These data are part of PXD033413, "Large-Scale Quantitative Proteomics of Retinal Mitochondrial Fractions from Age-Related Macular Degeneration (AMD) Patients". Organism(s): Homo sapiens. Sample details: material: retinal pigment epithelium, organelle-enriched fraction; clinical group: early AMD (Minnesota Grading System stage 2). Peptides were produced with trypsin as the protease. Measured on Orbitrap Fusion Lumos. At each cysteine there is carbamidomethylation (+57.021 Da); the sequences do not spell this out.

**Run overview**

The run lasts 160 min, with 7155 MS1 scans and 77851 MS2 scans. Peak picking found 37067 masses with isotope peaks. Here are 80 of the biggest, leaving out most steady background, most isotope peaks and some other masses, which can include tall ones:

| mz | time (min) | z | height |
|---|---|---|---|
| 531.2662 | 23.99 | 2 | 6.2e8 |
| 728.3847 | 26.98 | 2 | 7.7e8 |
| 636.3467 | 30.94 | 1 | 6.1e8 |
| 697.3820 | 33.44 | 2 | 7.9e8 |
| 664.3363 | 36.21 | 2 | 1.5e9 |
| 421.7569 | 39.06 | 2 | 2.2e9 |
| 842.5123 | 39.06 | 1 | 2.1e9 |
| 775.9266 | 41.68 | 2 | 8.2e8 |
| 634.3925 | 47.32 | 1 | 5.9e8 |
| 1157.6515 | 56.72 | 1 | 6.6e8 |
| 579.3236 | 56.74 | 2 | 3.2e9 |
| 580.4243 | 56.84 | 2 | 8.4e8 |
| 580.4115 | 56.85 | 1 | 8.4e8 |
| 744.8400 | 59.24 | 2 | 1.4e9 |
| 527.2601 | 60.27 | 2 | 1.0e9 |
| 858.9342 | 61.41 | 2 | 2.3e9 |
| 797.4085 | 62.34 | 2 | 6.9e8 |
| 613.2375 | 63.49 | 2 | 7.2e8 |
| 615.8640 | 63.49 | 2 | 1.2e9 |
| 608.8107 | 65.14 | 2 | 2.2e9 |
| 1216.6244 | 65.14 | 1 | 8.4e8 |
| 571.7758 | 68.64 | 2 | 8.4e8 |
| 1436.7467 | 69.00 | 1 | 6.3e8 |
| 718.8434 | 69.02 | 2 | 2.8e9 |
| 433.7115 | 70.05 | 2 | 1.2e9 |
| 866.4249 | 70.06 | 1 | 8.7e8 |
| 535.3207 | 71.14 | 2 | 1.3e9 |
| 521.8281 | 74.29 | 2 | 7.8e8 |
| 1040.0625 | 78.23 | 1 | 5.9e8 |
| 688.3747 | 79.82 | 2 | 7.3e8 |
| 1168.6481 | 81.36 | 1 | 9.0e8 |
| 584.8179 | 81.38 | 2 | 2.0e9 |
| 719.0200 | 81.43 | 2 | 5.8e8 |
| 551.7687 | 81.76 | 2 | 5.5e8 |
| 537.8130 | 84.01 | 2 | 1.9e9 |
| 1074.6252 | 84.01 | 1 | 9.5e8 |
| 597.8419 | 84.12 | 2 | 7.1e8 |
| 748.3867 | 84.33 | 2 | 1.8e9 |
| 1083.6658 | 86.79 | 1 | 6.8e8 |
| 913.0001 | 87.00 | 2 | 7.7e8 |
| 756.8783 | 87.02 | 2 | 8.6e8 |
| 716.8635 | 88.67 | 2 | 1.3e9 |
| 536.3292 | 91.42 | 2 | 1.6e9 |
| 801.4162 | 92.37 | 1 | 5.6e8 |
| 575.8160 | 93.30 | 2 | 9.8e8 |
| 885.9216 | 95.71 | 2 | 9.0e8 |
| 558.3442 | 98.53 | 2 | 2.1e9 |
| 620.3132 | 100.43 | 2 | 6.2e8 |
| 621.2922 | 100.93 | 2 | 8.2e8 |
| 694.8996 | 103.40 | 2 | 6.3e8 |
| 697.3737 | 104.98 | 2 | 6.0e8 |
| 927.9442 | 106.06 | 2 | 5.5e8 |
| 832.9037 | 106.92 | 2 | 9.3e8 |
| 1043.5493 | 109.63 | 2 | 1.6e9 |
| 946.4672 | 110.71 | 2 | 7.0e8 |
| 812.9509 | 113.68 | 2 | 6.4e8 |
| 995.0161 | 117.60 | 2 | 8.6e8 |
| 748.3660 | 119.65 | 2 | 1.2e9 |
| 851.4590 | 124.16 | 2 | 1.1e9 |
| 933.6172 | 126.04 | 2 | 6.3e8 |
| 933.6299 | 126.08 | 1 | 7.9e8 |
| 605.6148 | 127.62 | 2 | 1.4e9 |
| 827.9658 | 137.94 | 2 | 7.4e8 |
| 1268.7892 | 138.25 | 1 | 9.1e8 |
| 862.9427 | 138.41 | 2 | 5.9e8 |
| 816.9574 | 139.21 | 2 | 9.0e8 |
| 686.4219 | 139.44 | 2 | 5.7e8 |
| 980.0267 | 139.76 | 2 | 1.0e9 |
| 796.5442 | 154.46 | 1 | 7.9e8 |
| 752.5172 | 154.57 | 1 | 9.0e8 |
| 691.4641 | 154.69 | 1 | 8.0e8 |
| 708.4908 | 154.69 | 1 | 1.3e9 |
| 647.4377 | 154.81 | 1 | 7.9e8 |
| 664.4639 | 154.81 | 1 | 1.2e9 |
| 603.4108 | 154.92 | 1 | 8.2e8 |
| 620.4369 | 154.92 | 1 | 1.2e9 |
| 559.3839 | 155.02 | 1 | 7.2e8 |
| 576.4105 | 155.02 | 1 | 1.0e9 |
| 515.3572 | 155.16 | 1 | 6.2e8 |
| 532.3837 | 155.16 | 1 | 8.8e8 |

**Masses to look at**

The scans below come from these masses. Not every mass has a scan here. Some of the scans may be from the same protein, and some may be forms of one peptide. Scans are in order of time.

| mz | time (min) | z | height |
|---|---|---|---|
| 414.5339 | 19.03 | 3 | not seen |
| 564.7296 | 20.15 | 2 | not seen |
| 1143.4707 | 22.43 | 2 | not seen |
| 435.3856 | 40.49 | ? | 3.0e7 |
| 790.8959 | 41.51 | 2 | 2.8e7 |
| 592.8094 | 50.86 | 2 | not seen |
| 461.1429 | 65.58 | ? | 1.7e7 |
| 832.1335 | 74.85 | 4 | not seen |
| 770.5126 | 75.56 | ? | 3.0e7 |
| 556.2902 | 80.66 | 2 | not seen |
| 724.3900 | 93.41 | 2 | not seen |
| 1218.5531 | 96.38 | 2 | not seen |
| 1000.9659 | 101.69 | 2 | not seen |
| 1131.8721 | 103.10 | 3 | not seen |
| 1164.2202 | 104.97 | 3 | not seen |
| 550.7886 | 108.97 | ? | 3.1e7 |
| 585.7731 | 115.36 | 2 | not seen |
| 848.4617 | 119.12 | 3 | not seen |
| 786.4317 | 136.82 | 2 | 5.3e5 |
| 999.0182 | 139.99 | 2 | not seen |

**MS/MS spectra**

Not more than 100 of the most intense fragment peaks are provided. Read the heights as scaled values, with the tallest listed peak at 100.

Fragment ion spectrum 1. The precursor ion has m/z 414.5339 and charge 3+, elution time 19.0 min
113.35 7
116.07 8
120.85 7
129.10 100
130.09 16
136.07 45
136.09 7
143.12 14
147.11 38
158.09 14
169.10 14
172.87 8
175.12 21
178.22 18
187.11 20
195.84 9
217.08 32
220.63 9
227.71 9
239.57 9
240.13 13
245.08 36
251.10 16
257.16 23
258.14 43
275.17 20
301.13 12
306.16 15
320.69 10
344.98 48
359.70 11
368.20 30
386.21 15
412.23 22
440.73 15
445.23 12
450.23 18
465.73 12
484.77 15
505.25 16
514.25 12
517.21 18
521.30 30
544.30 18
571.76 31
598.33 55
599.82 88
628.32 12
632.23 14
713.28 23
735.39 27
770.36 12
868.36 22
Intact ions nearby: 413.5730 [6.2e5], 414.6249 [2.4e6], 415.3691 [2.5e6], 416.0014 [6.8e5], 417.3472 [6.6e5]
Peak annotations:
147.11 → y1
275.17 → y2
412.23 → y3
598.33 → y5
735.39 → y6
368.20 → y6++
514.25 → y8++
571.76 → y9++
129.10 → y1-H2O
130.09 → y1-NH3
257.16 → y2-H2O
258.14 → y2-NH3
440.73 → y7-H2O++
505.25 → y8-H2O++
713.28 → b6-H2O
187.11 → a2
517.21 → internal-EYHS
136.07 → imm. Y
Possible identities:
- VDEYHSVHQK | secure

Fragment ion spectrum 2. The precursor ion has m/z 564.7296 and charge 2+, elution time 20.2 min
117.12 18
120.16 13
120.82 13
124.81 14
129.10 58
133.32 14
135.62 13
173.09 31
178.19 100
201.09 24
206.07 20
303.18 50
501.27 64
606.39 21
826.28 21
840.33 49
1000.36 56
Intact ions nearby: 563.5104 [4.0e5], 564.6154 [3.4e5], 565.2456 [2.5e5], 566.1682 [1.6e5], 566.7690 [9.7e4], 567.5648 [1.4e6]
Peak annotations:
303.18 → y2
840.33 → y6
1000.36 → y7
826.28 → b6
Possible identities:
- KCFDCDQR | probable

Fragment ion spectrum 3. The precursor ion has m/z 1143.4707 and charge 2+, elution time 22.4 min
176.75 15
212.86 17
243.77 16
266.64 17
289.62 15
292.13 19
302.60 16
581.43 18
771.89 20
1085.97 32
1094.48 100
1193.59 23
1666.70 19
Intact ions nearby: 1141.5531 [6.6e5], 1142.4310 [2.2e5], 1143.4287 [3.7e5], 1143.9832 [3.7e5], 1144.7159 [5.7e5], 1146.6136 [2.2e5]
Peak annotations:
1666.70 → b15
Possible identities:
- SSADFTVLDLEEDDEDDNEK | outside chance

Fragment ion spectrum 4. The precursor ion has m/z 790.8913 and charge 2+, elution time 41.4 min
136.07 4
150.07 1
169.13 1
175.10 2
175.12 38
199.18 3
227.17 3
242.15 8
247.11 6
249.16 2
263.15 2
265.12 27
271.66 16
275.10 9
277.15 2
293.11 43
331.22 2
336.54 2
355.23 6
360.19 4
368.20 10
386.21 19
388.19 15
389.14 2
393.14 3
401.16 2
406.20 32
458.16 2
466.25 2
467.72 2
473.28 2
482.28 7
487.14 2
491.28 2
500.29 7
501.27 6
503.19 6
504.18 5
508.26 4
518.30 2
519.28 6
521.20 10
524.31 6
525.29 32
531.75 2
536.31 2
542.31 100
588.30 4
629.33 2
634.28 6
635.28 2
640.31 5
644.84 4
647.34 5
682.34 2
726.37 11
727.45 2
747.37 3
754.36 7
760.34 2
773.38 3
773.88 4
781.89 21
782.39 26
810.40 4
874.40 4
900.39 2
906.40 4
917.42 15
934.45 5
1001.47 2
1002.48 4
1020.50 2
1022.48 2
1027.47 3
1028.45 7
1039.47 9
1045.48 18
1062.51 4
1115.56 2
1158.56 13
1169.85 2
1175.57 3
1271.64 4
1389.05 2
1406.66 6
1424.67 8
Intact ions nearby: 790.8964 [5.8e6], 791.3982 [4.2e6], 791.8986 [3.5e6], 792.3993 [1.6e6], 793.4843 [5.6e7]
Peak annotations:
175.12 → y1
331.22 → y2
542.31 → y4
934.45 → y7
467.72 → y7++
1062.51 → y8
531.75 → y8++
1175.57 → y9
588.30 → y9++
644.84 → y10++
726.37 → y11++
293.11 → b2
406.20 → b3
519.28 → b4
647.34 → b5
810.40 → b6
1039.47 → b8
1406.66 → b11
524.31 → y4-H2O
525.29 → y4-NH3
640.31 → y5-NH3
754.36 → y6-NH3
917.42 → y7-NH3
1045.48 → y8-NH3
1158.56 → y9-NH3
1271.64 → y10-NH3
275.10 → b2-H2O
388.19 → b3-H2O
501.27 → b4-H2O
629.33 → b5-H2O
265.12 → a2
491.28 → a4
781.89 → p-H2O++
782.39 → p-NH3++
199.18 → internal-LL-CO
227.17 → internal-LL
242.15 → internal-LQ
249.16 → internal-YL-CO
277.15 → internal-YL
355.23 → internal-LLQ
368.20 → internal-PNR
393.14 → internal-YND
518.30 → internal-YLLQ
521.20 → internal-QYND
136.07 → imm. Y
Possible identities:
- EYLLQYNDPNRR | secure

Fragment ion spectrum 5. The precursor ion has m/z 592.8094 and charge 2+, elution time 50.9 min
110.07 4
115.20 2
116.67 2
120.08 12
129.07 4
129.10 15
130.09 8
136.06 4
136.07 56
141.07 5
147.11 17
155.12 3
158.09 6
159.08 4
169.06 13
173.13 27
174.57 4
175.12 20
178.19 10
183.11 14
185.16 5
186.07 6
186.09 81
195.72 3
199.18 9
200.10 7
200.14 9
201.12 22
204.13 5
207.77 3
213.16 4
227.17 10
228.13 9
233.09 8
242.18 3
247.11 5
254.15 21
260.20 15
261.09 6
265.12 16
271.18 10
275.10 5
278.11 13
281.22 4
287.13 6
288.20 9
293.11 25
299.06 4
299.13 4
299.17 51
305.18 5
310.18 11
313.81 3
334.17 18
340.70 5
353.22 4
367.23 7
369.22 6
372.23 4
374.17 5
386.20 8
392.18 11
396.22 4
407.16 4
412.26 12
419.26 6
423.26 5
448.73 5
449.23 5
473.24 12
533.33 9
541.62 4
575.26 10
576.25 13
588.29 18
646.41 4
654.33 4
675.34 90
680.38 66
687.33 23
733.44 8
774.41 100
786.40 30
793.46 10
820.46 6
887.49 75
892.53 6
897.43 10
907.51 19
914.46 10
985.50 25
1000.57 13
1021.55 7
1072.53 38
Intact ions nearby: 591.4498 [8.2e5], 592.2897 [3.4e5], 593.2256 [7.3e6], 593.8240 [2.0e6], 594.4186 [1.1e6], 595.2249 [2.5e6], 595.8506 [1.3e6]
Peak annotations:
147.11 → y1
260.20 → y2
533.33 → y5
646.41 → y6
733.44 → y7
367.23 → y7++
820.46 → y8
907.51 → y9
1021.55 → y10
278.11 → b2
129.10 → y1-H2O
130.09 → y1-NH3
242.18 → y2-H2O
261.09 → b2-NH3
136.07 → imm. Y
Possible identities:
- YNSSSISSVLK | probable
Probable co-eluting peptide: ANILVSGNEIR, 2+, precursor 593.33. Ions: y1 175.12, b2 186.09, y2 288.20, b3 299.17, b4 412.26, y6 675.34, y7 774.41, y8 887.49, y9 1000.57

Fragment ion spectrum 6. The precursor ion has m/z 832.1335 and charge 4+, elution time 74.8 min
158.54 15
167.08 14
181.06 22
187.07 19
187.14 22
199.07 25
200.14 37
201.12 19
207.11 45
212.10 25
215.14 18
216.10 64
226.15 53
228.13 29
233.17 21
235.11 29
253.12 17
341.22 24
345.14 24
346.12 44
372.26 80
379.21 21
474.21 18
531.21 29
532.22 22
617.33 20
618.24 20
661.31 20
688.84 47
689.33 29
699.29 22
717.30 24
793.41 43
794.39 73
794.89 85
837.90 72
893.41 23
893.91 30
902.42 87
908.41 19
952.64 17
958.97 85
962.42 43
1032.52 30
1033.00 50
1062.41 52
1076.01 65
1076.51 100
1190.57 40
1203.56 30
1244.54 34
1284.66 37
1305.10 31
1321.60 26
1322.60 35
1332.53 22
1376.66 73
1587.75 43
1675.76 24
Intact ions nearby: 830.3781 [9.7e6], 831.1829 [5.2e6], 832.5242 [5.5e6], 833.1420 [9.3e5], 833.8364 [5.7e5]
Peak annotations:
372.26 → y3
793.41 → y6
1376.66 → y11
688.84 → y11++
1587.75 → y13
794.39 → y13++
837.90 → y14++
902.42 → y15++
958.97 → y16++
1032.52 → y17++
1076.01 → y18++
1305.10 → y22++
216.10 → b2
345.14 → b3
531.21 → b5
618.24 → b6
717.30 → b7
1062.41 → b10
893.41 → y15-H2O++
893.91 → y15-NH3++
199.07 → b2-NH3
699.29 → b7-H2O
1244.54 → b12-H2O
201.12 → internal-VT
207.11 → internal-SF-CO
212.10 → internal-PN
226.15 → internal-PK
235.11 → internal-SF
346.12 → internal-TED
794.89 → y13++ 13C
1076.51 → y18++ 13C
Possible identities:
- SQEGESVTEDISFLESPNPENKDYEEPKK | secure

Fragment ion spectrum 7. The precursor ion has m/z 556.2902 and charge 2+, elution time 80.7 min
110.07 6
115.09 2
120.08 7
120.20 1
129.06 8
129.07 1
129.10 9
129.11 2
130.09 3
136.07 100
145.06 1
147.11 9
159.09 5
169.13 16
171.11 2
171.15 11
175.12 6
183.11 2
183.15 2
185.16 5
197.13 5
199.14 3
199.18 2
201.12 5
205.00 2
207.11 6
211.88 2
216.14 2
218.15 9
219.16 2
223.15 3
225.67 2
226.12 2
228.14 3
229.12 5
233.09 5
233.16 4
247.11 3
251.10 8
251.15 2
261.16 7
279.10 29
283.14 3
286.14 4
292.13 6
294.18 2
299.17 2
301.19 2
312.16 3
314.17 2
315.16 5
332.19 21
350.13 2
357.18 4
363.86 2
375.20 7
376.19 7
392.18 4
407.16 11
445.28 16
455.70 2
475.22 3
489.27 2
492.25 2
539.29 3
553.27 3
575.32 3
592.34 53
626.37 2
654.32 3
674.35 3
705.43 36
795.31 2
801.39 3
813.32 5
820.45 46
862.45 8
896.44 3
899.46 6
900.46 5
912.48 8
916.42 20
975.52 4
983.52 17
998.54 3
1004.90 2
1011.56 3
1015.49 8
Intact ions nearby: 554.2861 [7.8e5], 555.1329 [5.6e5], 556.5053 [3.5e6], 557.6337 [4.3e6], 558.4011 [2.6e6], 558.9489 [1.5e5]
Peak annotations:
147.11 → y1
218.15 → y2
332.19 → y3
445.28 → y4
592.34 → y5
705.43 → y6
820.45 → y7
983.52 → y8
129.06 → b2
292.13 → b3
407.16 → b4
129.10 → y1-H2O
130.09 → y1-NH3
201.12 → y2-NH3
315.16 → y3-NH3
575.32 → y5-NH3
228.14 → internal-LN
229.12 → internal-DI
233.16 → internal-IF-CO
251.10 → internal-YD-CO
261.16 → internal-IF
279.10 → internal-YD
299.17 → internal-LNA
350.13 → internal-AYD
375.20 → internal-FLN
376.19 → internal-DIF
392.18 → internal-YDI
489.27 → internal-DIFL
120.08 → imm. F
136.07 → imm. Y
Possible identities:
- GAYDIFLNAK | secure

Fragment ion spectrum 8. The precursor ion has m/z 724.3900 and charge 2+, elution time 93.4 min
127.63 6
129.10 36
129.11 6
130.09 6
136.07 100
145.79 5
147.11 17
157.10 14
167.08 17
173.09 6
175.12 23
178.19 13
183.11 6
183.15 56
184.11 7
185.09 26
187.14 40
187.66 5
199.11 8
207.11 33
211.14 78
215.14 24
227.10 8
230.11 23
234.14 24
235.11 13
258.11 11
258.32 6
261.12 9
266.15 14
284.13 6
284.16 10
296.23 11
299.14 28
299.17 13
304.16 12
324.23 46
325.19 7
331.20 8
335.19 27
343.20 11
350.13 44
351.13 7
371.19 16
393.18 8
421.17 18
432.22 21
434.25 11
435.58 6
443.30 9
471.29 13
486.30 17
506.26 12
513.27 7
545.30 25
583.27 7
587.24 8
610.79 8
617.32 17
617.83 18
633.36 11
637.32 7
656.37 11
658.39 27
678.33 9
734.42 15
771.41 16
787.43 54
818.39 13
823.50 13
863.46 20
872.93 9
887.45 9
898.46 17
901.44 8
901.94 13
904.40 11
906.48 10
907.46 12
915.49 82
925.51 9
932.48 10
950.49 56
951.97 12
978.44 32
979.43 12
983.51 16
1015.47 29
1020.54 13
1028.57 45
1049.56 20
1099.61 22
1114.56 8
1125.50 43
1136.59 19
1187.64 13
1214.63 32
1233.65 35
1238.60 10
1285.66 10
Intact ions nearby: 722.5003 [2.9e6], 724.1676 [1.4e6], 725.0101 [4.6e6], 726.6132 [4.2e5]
Peak annotations:
175.12 → y1
486.30 → y4
633.36 → y5
734.42 → y6
863.46 → y7
950.49 → y8
1049.56 → y9
1136.59 → y10
1233.65 → y11
617.32 → y11++
215.14 → b2
932.48 → y8-H2O
187.14 → a2
617.83 → y11++ 13C
Possible identities:
- TLPSVSETFPTLR | secure
Probable co-eluting peptide: YADALQEIIQER, 2+, precursor 724.87. Ions: b2 235.11, b3 350.13, b4 421.17, y3 432.22, y4 545.30, y5 658.39, y6 787.43, y7 915.49, y8 1028.57, y9 1099.61, y10 1214.63, y11 1285.66

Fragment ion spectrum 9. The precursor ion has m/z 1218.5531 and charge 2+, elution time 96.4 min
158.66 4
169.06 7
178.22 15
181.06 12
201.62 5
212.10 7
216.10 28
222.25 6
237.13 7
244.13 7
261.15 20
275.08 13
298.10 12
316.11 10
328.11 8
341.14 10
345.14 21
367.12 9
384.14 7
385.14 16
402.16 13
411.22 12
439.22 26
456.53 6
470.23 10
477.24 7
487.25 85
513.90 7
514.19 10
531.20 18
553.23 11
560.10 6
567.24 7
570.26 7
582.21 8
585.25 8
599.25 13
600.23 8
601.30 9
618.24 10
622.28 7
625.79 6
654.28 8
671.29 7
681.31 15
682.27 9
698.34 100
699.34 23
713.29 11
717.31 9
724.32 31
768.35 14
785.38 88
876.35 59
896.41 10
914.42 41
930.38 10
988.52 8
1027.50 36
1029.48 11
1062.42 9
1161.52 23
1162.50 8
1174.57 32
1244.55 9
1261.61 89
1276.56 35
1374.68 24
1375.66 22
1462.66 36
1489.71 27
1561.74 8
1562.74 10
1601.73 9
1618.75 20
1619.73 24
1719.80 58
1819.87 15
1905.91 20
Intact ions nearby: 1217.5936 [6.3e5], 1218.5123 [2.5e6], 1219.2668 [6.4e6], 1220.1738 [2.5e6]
Compared with scan 6, this peptide measures about 889.41 Da lighter. Recurring here: scan 6's b2, b3, b5, b6, b7 and b10. Shifted by that mass: that scan's y11 to 487.25 (y4 here), y13 to 698.34 (y6 here).
Peak annotations:
261.15 → y2
487.25 → y4
601.30 → y5
698.34 → y6
785.38 → y7
914.42 → y8
1027.50 → y9
1174.57 → y10
1261.61 → y11
1374.68 → y12
1489.71 → y13
1618.75 → y14
1719.80 → y15
1905.91 → y17
216.10 → b2
345.14 → b3
402.16 → b4
531.20 → b5
618.24 → b6
717.31 → b7
1062.42 → b10
244.13 → y2-NH3
470.23 → y4-NH3
768.35 → y7-NH3
896.41 → y8-H2O
1601.73 → y14-NH3
328.11 → b3-NH3
385.14 → b4-NH3
212.10 → internal-PN
298.10 → internal-EGE-H2O
316.11 → internal-EGE
341.14 → internal-NPE
Possible identities:
- SQEGESVTEDISFLESPNPENK | secure

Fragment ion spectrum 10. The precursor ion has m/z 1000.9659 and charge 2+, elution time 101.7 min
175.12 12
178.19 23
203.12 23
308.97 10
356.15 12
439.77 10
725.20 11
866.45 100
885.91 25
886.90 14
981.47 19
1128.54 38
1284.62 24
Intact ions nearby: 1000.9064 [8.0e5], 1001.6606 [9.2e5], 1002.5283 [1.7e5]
Peak annotations:
175.12 → y1
866.45 → y7
981.47 → y8
1128.54 → y9
1284.62 → y11
885.91 → y16++
203.12 → a2
356.15 → internal-PSGN
Possible identities:
- MVPSGNMGVFDPTEIHNR | probable

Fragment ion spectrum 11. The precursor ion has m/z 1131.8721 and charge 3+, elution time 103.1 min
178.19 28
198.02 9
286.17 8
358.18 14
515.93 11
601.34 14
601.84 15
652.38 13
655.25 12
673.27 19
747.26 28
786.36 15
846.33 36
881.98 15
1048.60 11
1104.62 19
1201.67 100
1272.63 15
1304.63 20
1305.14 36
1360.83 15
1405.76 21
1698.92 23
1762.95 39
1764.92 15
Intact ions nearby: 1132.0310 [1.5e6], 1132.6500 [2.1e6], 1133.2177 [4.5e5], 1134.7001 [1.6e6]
Peak annotations:
652.38 → y6
1104.62 → y11
1201.67 → y12
601.34 → y12++
1405.76 → y14
1762.95 → y17
881.98 → y17++
1304.63 → y25++
673.27 → b8
786.36 → b9
1272.63 → y25-CH4SO++
358.18 → internal-PLM(+15.99)
1305.14 → y25++ 13C
Possible identities:
- ATEGGGEALPSGSECEVPLM(+15.99)GFPGPGLQSPLHAK | uncertain
- ATEGGGEALPSGSECEVP(+15.99)LMGFPGPGLQSPLHAK | outside chance

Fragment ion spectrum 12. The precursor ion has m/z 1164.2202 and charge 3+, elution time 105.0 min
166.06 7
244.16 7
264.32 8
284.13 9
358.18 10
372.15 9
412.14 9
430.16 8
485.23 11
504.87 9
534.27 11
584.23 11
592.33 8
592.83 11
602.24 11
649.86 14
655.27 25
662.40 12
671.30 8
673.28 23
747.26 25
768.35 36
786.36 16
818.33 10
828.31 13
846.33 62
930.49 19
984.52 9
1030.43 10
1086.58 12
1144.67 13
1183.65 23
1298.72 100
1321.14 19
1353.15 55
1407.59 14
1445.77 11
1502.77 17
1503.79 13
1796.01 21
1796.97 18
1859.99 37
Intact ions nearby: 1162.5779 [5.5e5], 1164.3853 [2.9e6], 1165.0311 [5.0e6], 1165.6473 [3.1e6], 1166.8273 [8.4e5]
Peak annotations:
244.16 → y2
662.40 → y6
1298.72 → y13
649.86 → y13++
1445.77 → y14
1859.99 → y18
930.49 → y18++
1353.15 → y26++
602.24 → b7
673.28 → b8
786.36 → b9
1183.65 → y12-H2O
592.33 → y12-H2O++
592.83 → y12-NH3++
284.13 → b3-H2O
584.23 → b7-H2O
655.27 → b8-H2O
768.35 → b9-H2O
358.18 → internal-PLM(+15.99)
Possible identities:
- ATEGGGEALPSGSECEVPLM(+15.99)GFPGPGLQSPLHAKP | probable
- ATEGGGEALPSGSECEVP(+15.99)LMGFPGPGLQSPLHAKP | outside chance

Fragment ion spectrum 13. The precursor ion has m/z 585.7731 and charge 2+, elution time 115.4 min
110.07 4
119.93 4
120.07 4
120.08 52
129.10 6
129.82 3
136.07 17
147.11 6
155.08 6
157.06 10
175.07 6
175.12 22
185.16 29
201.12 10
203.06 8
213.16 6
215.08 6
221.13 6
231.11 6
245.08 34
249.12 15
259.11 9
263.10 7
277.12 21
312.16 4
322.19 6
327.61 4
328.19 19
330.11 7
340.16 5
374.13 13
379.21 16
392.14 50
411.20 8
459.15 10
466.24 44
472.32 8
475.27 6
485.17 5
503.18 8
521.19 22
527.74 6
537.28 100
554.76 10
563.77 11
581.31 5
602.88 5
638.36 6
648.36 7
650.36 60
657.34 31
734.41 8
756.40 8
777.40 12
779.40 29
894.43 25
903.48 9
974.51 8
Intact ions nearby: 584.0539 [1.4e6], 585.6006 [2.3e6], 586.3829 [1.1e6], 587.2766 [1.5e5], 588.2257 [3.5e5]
Peak annotations:
175.12 → y1
322.19 → y2
379.21 → y3
466.24 → y4
537.28 → y5
650.36 → y6
779.40 → y7
894.43 → y8
277.12 → b2
392.14 → b3
521.19 → b4
259.11 → b2-H2O
374.13 → b3-H2O
503.18 → b4-H2O
249.12 → a2
245.08 → internal-DE
263.10 → internal-FD
120.08 → imm. F
Possible identities:
- (+27.99)-TFDEIASGFR | favoured
- T(+27.99)FDEIASGFR | outside chance

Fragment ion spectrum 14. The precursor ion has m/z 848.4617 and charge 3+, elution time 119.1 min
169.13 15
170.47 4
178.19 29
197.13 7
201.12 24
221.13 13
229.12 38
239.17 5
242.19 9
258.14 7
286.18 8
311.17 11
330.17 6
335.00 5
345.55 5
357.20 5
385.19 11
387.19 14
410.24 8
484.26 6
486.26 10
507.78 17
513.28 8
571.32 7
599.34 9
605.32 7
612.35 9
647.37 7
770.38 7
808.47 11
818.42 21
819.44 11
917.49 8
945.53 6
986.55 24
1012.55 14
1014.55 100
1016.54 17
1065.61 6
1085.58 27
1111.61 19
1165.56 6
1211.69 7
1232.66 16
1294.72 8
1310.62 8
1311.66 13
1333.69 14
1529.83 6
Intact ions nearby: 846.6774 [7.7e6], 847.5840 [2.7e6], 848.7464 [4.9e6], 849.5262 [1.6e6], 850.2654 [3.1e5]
Peak annotations:
605.32 → y5
818.42 → y7
917.49 → y8
1014.55 → y9
507.78 → y9++
1085.58 → y10
1232.66 → y11
1333.69 → y12
229.12 → b2
330.17 → b3
387.19 → b4
486.26 → b5
599.34 → b6
1012.55 → b10
1111.61 → b11
1529.83 → b15
1294.72 → b13-NH3
647.37 → b13-H2O++
201.12 → a2
169.13 → internal-PV-CO
197.13 → internal-PV
242.19 → internal-LK
258.14 → internal-TGV
311.17 → internal-PVN
385.19 → internal-PGMV
410.24 → internal-PVNV
484.26 → internal-PGMVV
Possible identities:
- VETGVLKPGMVVTFAPVNVT(+27.99)TEVK | uncertain
- VETGVLKPGMVVTFAPVNVTT(+27.99)EVK | uncertain

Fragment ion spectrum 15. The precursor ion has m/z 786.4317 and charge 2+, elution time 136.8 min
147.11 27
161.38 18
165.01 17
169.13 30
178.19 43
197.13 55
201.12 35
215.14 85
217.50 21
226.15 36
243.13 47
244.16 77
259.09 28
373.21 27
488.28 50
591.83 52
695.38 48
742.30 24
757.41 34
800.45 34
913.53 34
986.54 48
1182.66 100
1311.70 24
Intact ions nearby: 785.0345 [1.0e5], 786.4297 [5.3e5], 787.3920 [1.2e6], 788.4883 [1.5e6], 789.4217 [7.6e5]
Peak annotations:
147.11 → y1
244.16 → y2
488.28 → y4
986.54 → y8
1182.66 → y10
591.83 → y10++
243.13 → b2
226.15 → y2-H2O
215.14 → a2
169.13 → internal-PV-CO
197.13 → internal-PV
695.38 → internal-PVFTHL
Possible identities:
- ELFPVFTHLPFPK | secure

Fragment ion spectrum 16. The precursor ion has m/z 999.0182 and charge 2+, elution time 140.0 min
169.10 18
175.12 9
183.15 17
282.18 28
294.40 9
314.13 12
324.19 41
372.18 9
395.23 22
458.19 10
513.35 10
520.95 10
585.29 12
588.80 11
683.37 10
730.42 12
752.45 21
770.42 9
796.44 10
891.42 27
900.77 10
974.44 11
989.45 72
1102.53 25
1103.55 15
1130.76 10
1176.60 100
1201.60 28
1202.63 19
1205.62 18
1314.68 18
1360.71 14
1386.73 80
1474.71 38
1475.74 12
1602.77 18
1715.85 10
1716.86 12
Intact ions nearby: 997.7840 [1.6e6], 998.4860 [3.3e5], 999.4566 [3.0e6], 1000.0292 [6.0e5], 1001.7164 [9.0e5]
Peak annotations:
175.12 → y1
585.29 → y5
989.45 → y8
1102.53 → y9
1201.60 → y10
1314.68 → y11
1474.71 → y12
1602.77 → y13
1715.85 → y14
169.10 → b2
282.18 → b3
796.44 → b7
314.13 → internal-PES
1716.86 → y14 13C
Possible identities:
- PALLQCIVLPFCPESPR | secure

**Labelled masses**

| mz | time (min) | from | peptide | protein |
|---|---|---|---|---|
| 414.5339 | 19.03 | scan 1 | VDEYHSVHQK | BBS2 |
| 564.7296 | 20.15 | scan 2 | KCFDCDQR | AGFG1 |
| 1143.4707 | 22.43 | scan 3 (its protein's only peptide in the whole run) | SSADFTVLDLEEDDEDDNEK (only a guess) | MGA, if the peptide is right (rests on one peptide) |
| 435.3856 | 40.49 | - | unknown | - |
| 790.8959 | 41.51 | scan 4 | EYLLQYNDPNRR | NDUFB4 |
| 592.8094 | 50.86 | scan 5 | YNSSSISSVLK | FXR2 |
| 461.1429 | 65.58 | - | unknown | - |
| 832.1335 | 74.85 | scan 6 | SQEGESVTEDISFLESPNPENKDYEEPKK | SEL1L |
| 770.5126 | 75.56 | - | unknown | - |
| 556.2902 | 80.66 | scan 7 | GAYDIFLNAK | LRPPRC |
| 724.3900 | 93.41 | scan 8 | TLPSVSETFPTLR | TTC13 |
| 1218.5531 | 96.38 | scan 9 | SQEGESVTEDISFLESPNPENK | SEL1L |
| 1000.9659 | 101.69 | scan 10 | MVPSGNMGVFDPTEIHNR | CNIH4 |
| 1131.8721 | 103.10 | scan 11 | ATEGGGEALPSGSECEVPLM(+15.99)GFPGPGLQSPLHAK (uncertain) | VASN, if the peptide is right |
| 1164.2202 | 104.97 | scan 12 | ATEGGGEALPSGSECEVPLM(+15.99)GFPGPGLQSPLHAKP (site uncertain) | VASN |
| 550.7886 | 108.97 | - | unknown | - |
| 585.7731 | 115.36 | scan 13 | (+27.99)-TFDEIASGFR (site uncertain) | SLC2A1 |
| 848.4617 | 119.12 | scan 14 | VETGVLKPGMVVTFAPVNVT(+27.99)TEVK (site uncertain) | EEF1A1 (or a close relative) |
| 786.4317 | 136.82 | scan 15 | ELFPVFTHLPFPK | C6orf89 |
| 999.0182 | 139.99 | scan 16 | PALLQCIVLPFCPESPR | SLC2A1 |

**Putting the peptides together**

- Scans 6 and 9: 2 peptides of Protein sel-1 homolog 1 (SEL1L, Q9UBV2). These scans cover residues 81-109 of its 794 residues.
- Scans 13 and 16: 2 peptides of Solute carrier family 2, facilitated glucose transporter member 1 (SLC2A1, P11166). These scans cover residues 196-212 and 459-468 of its 492 residues.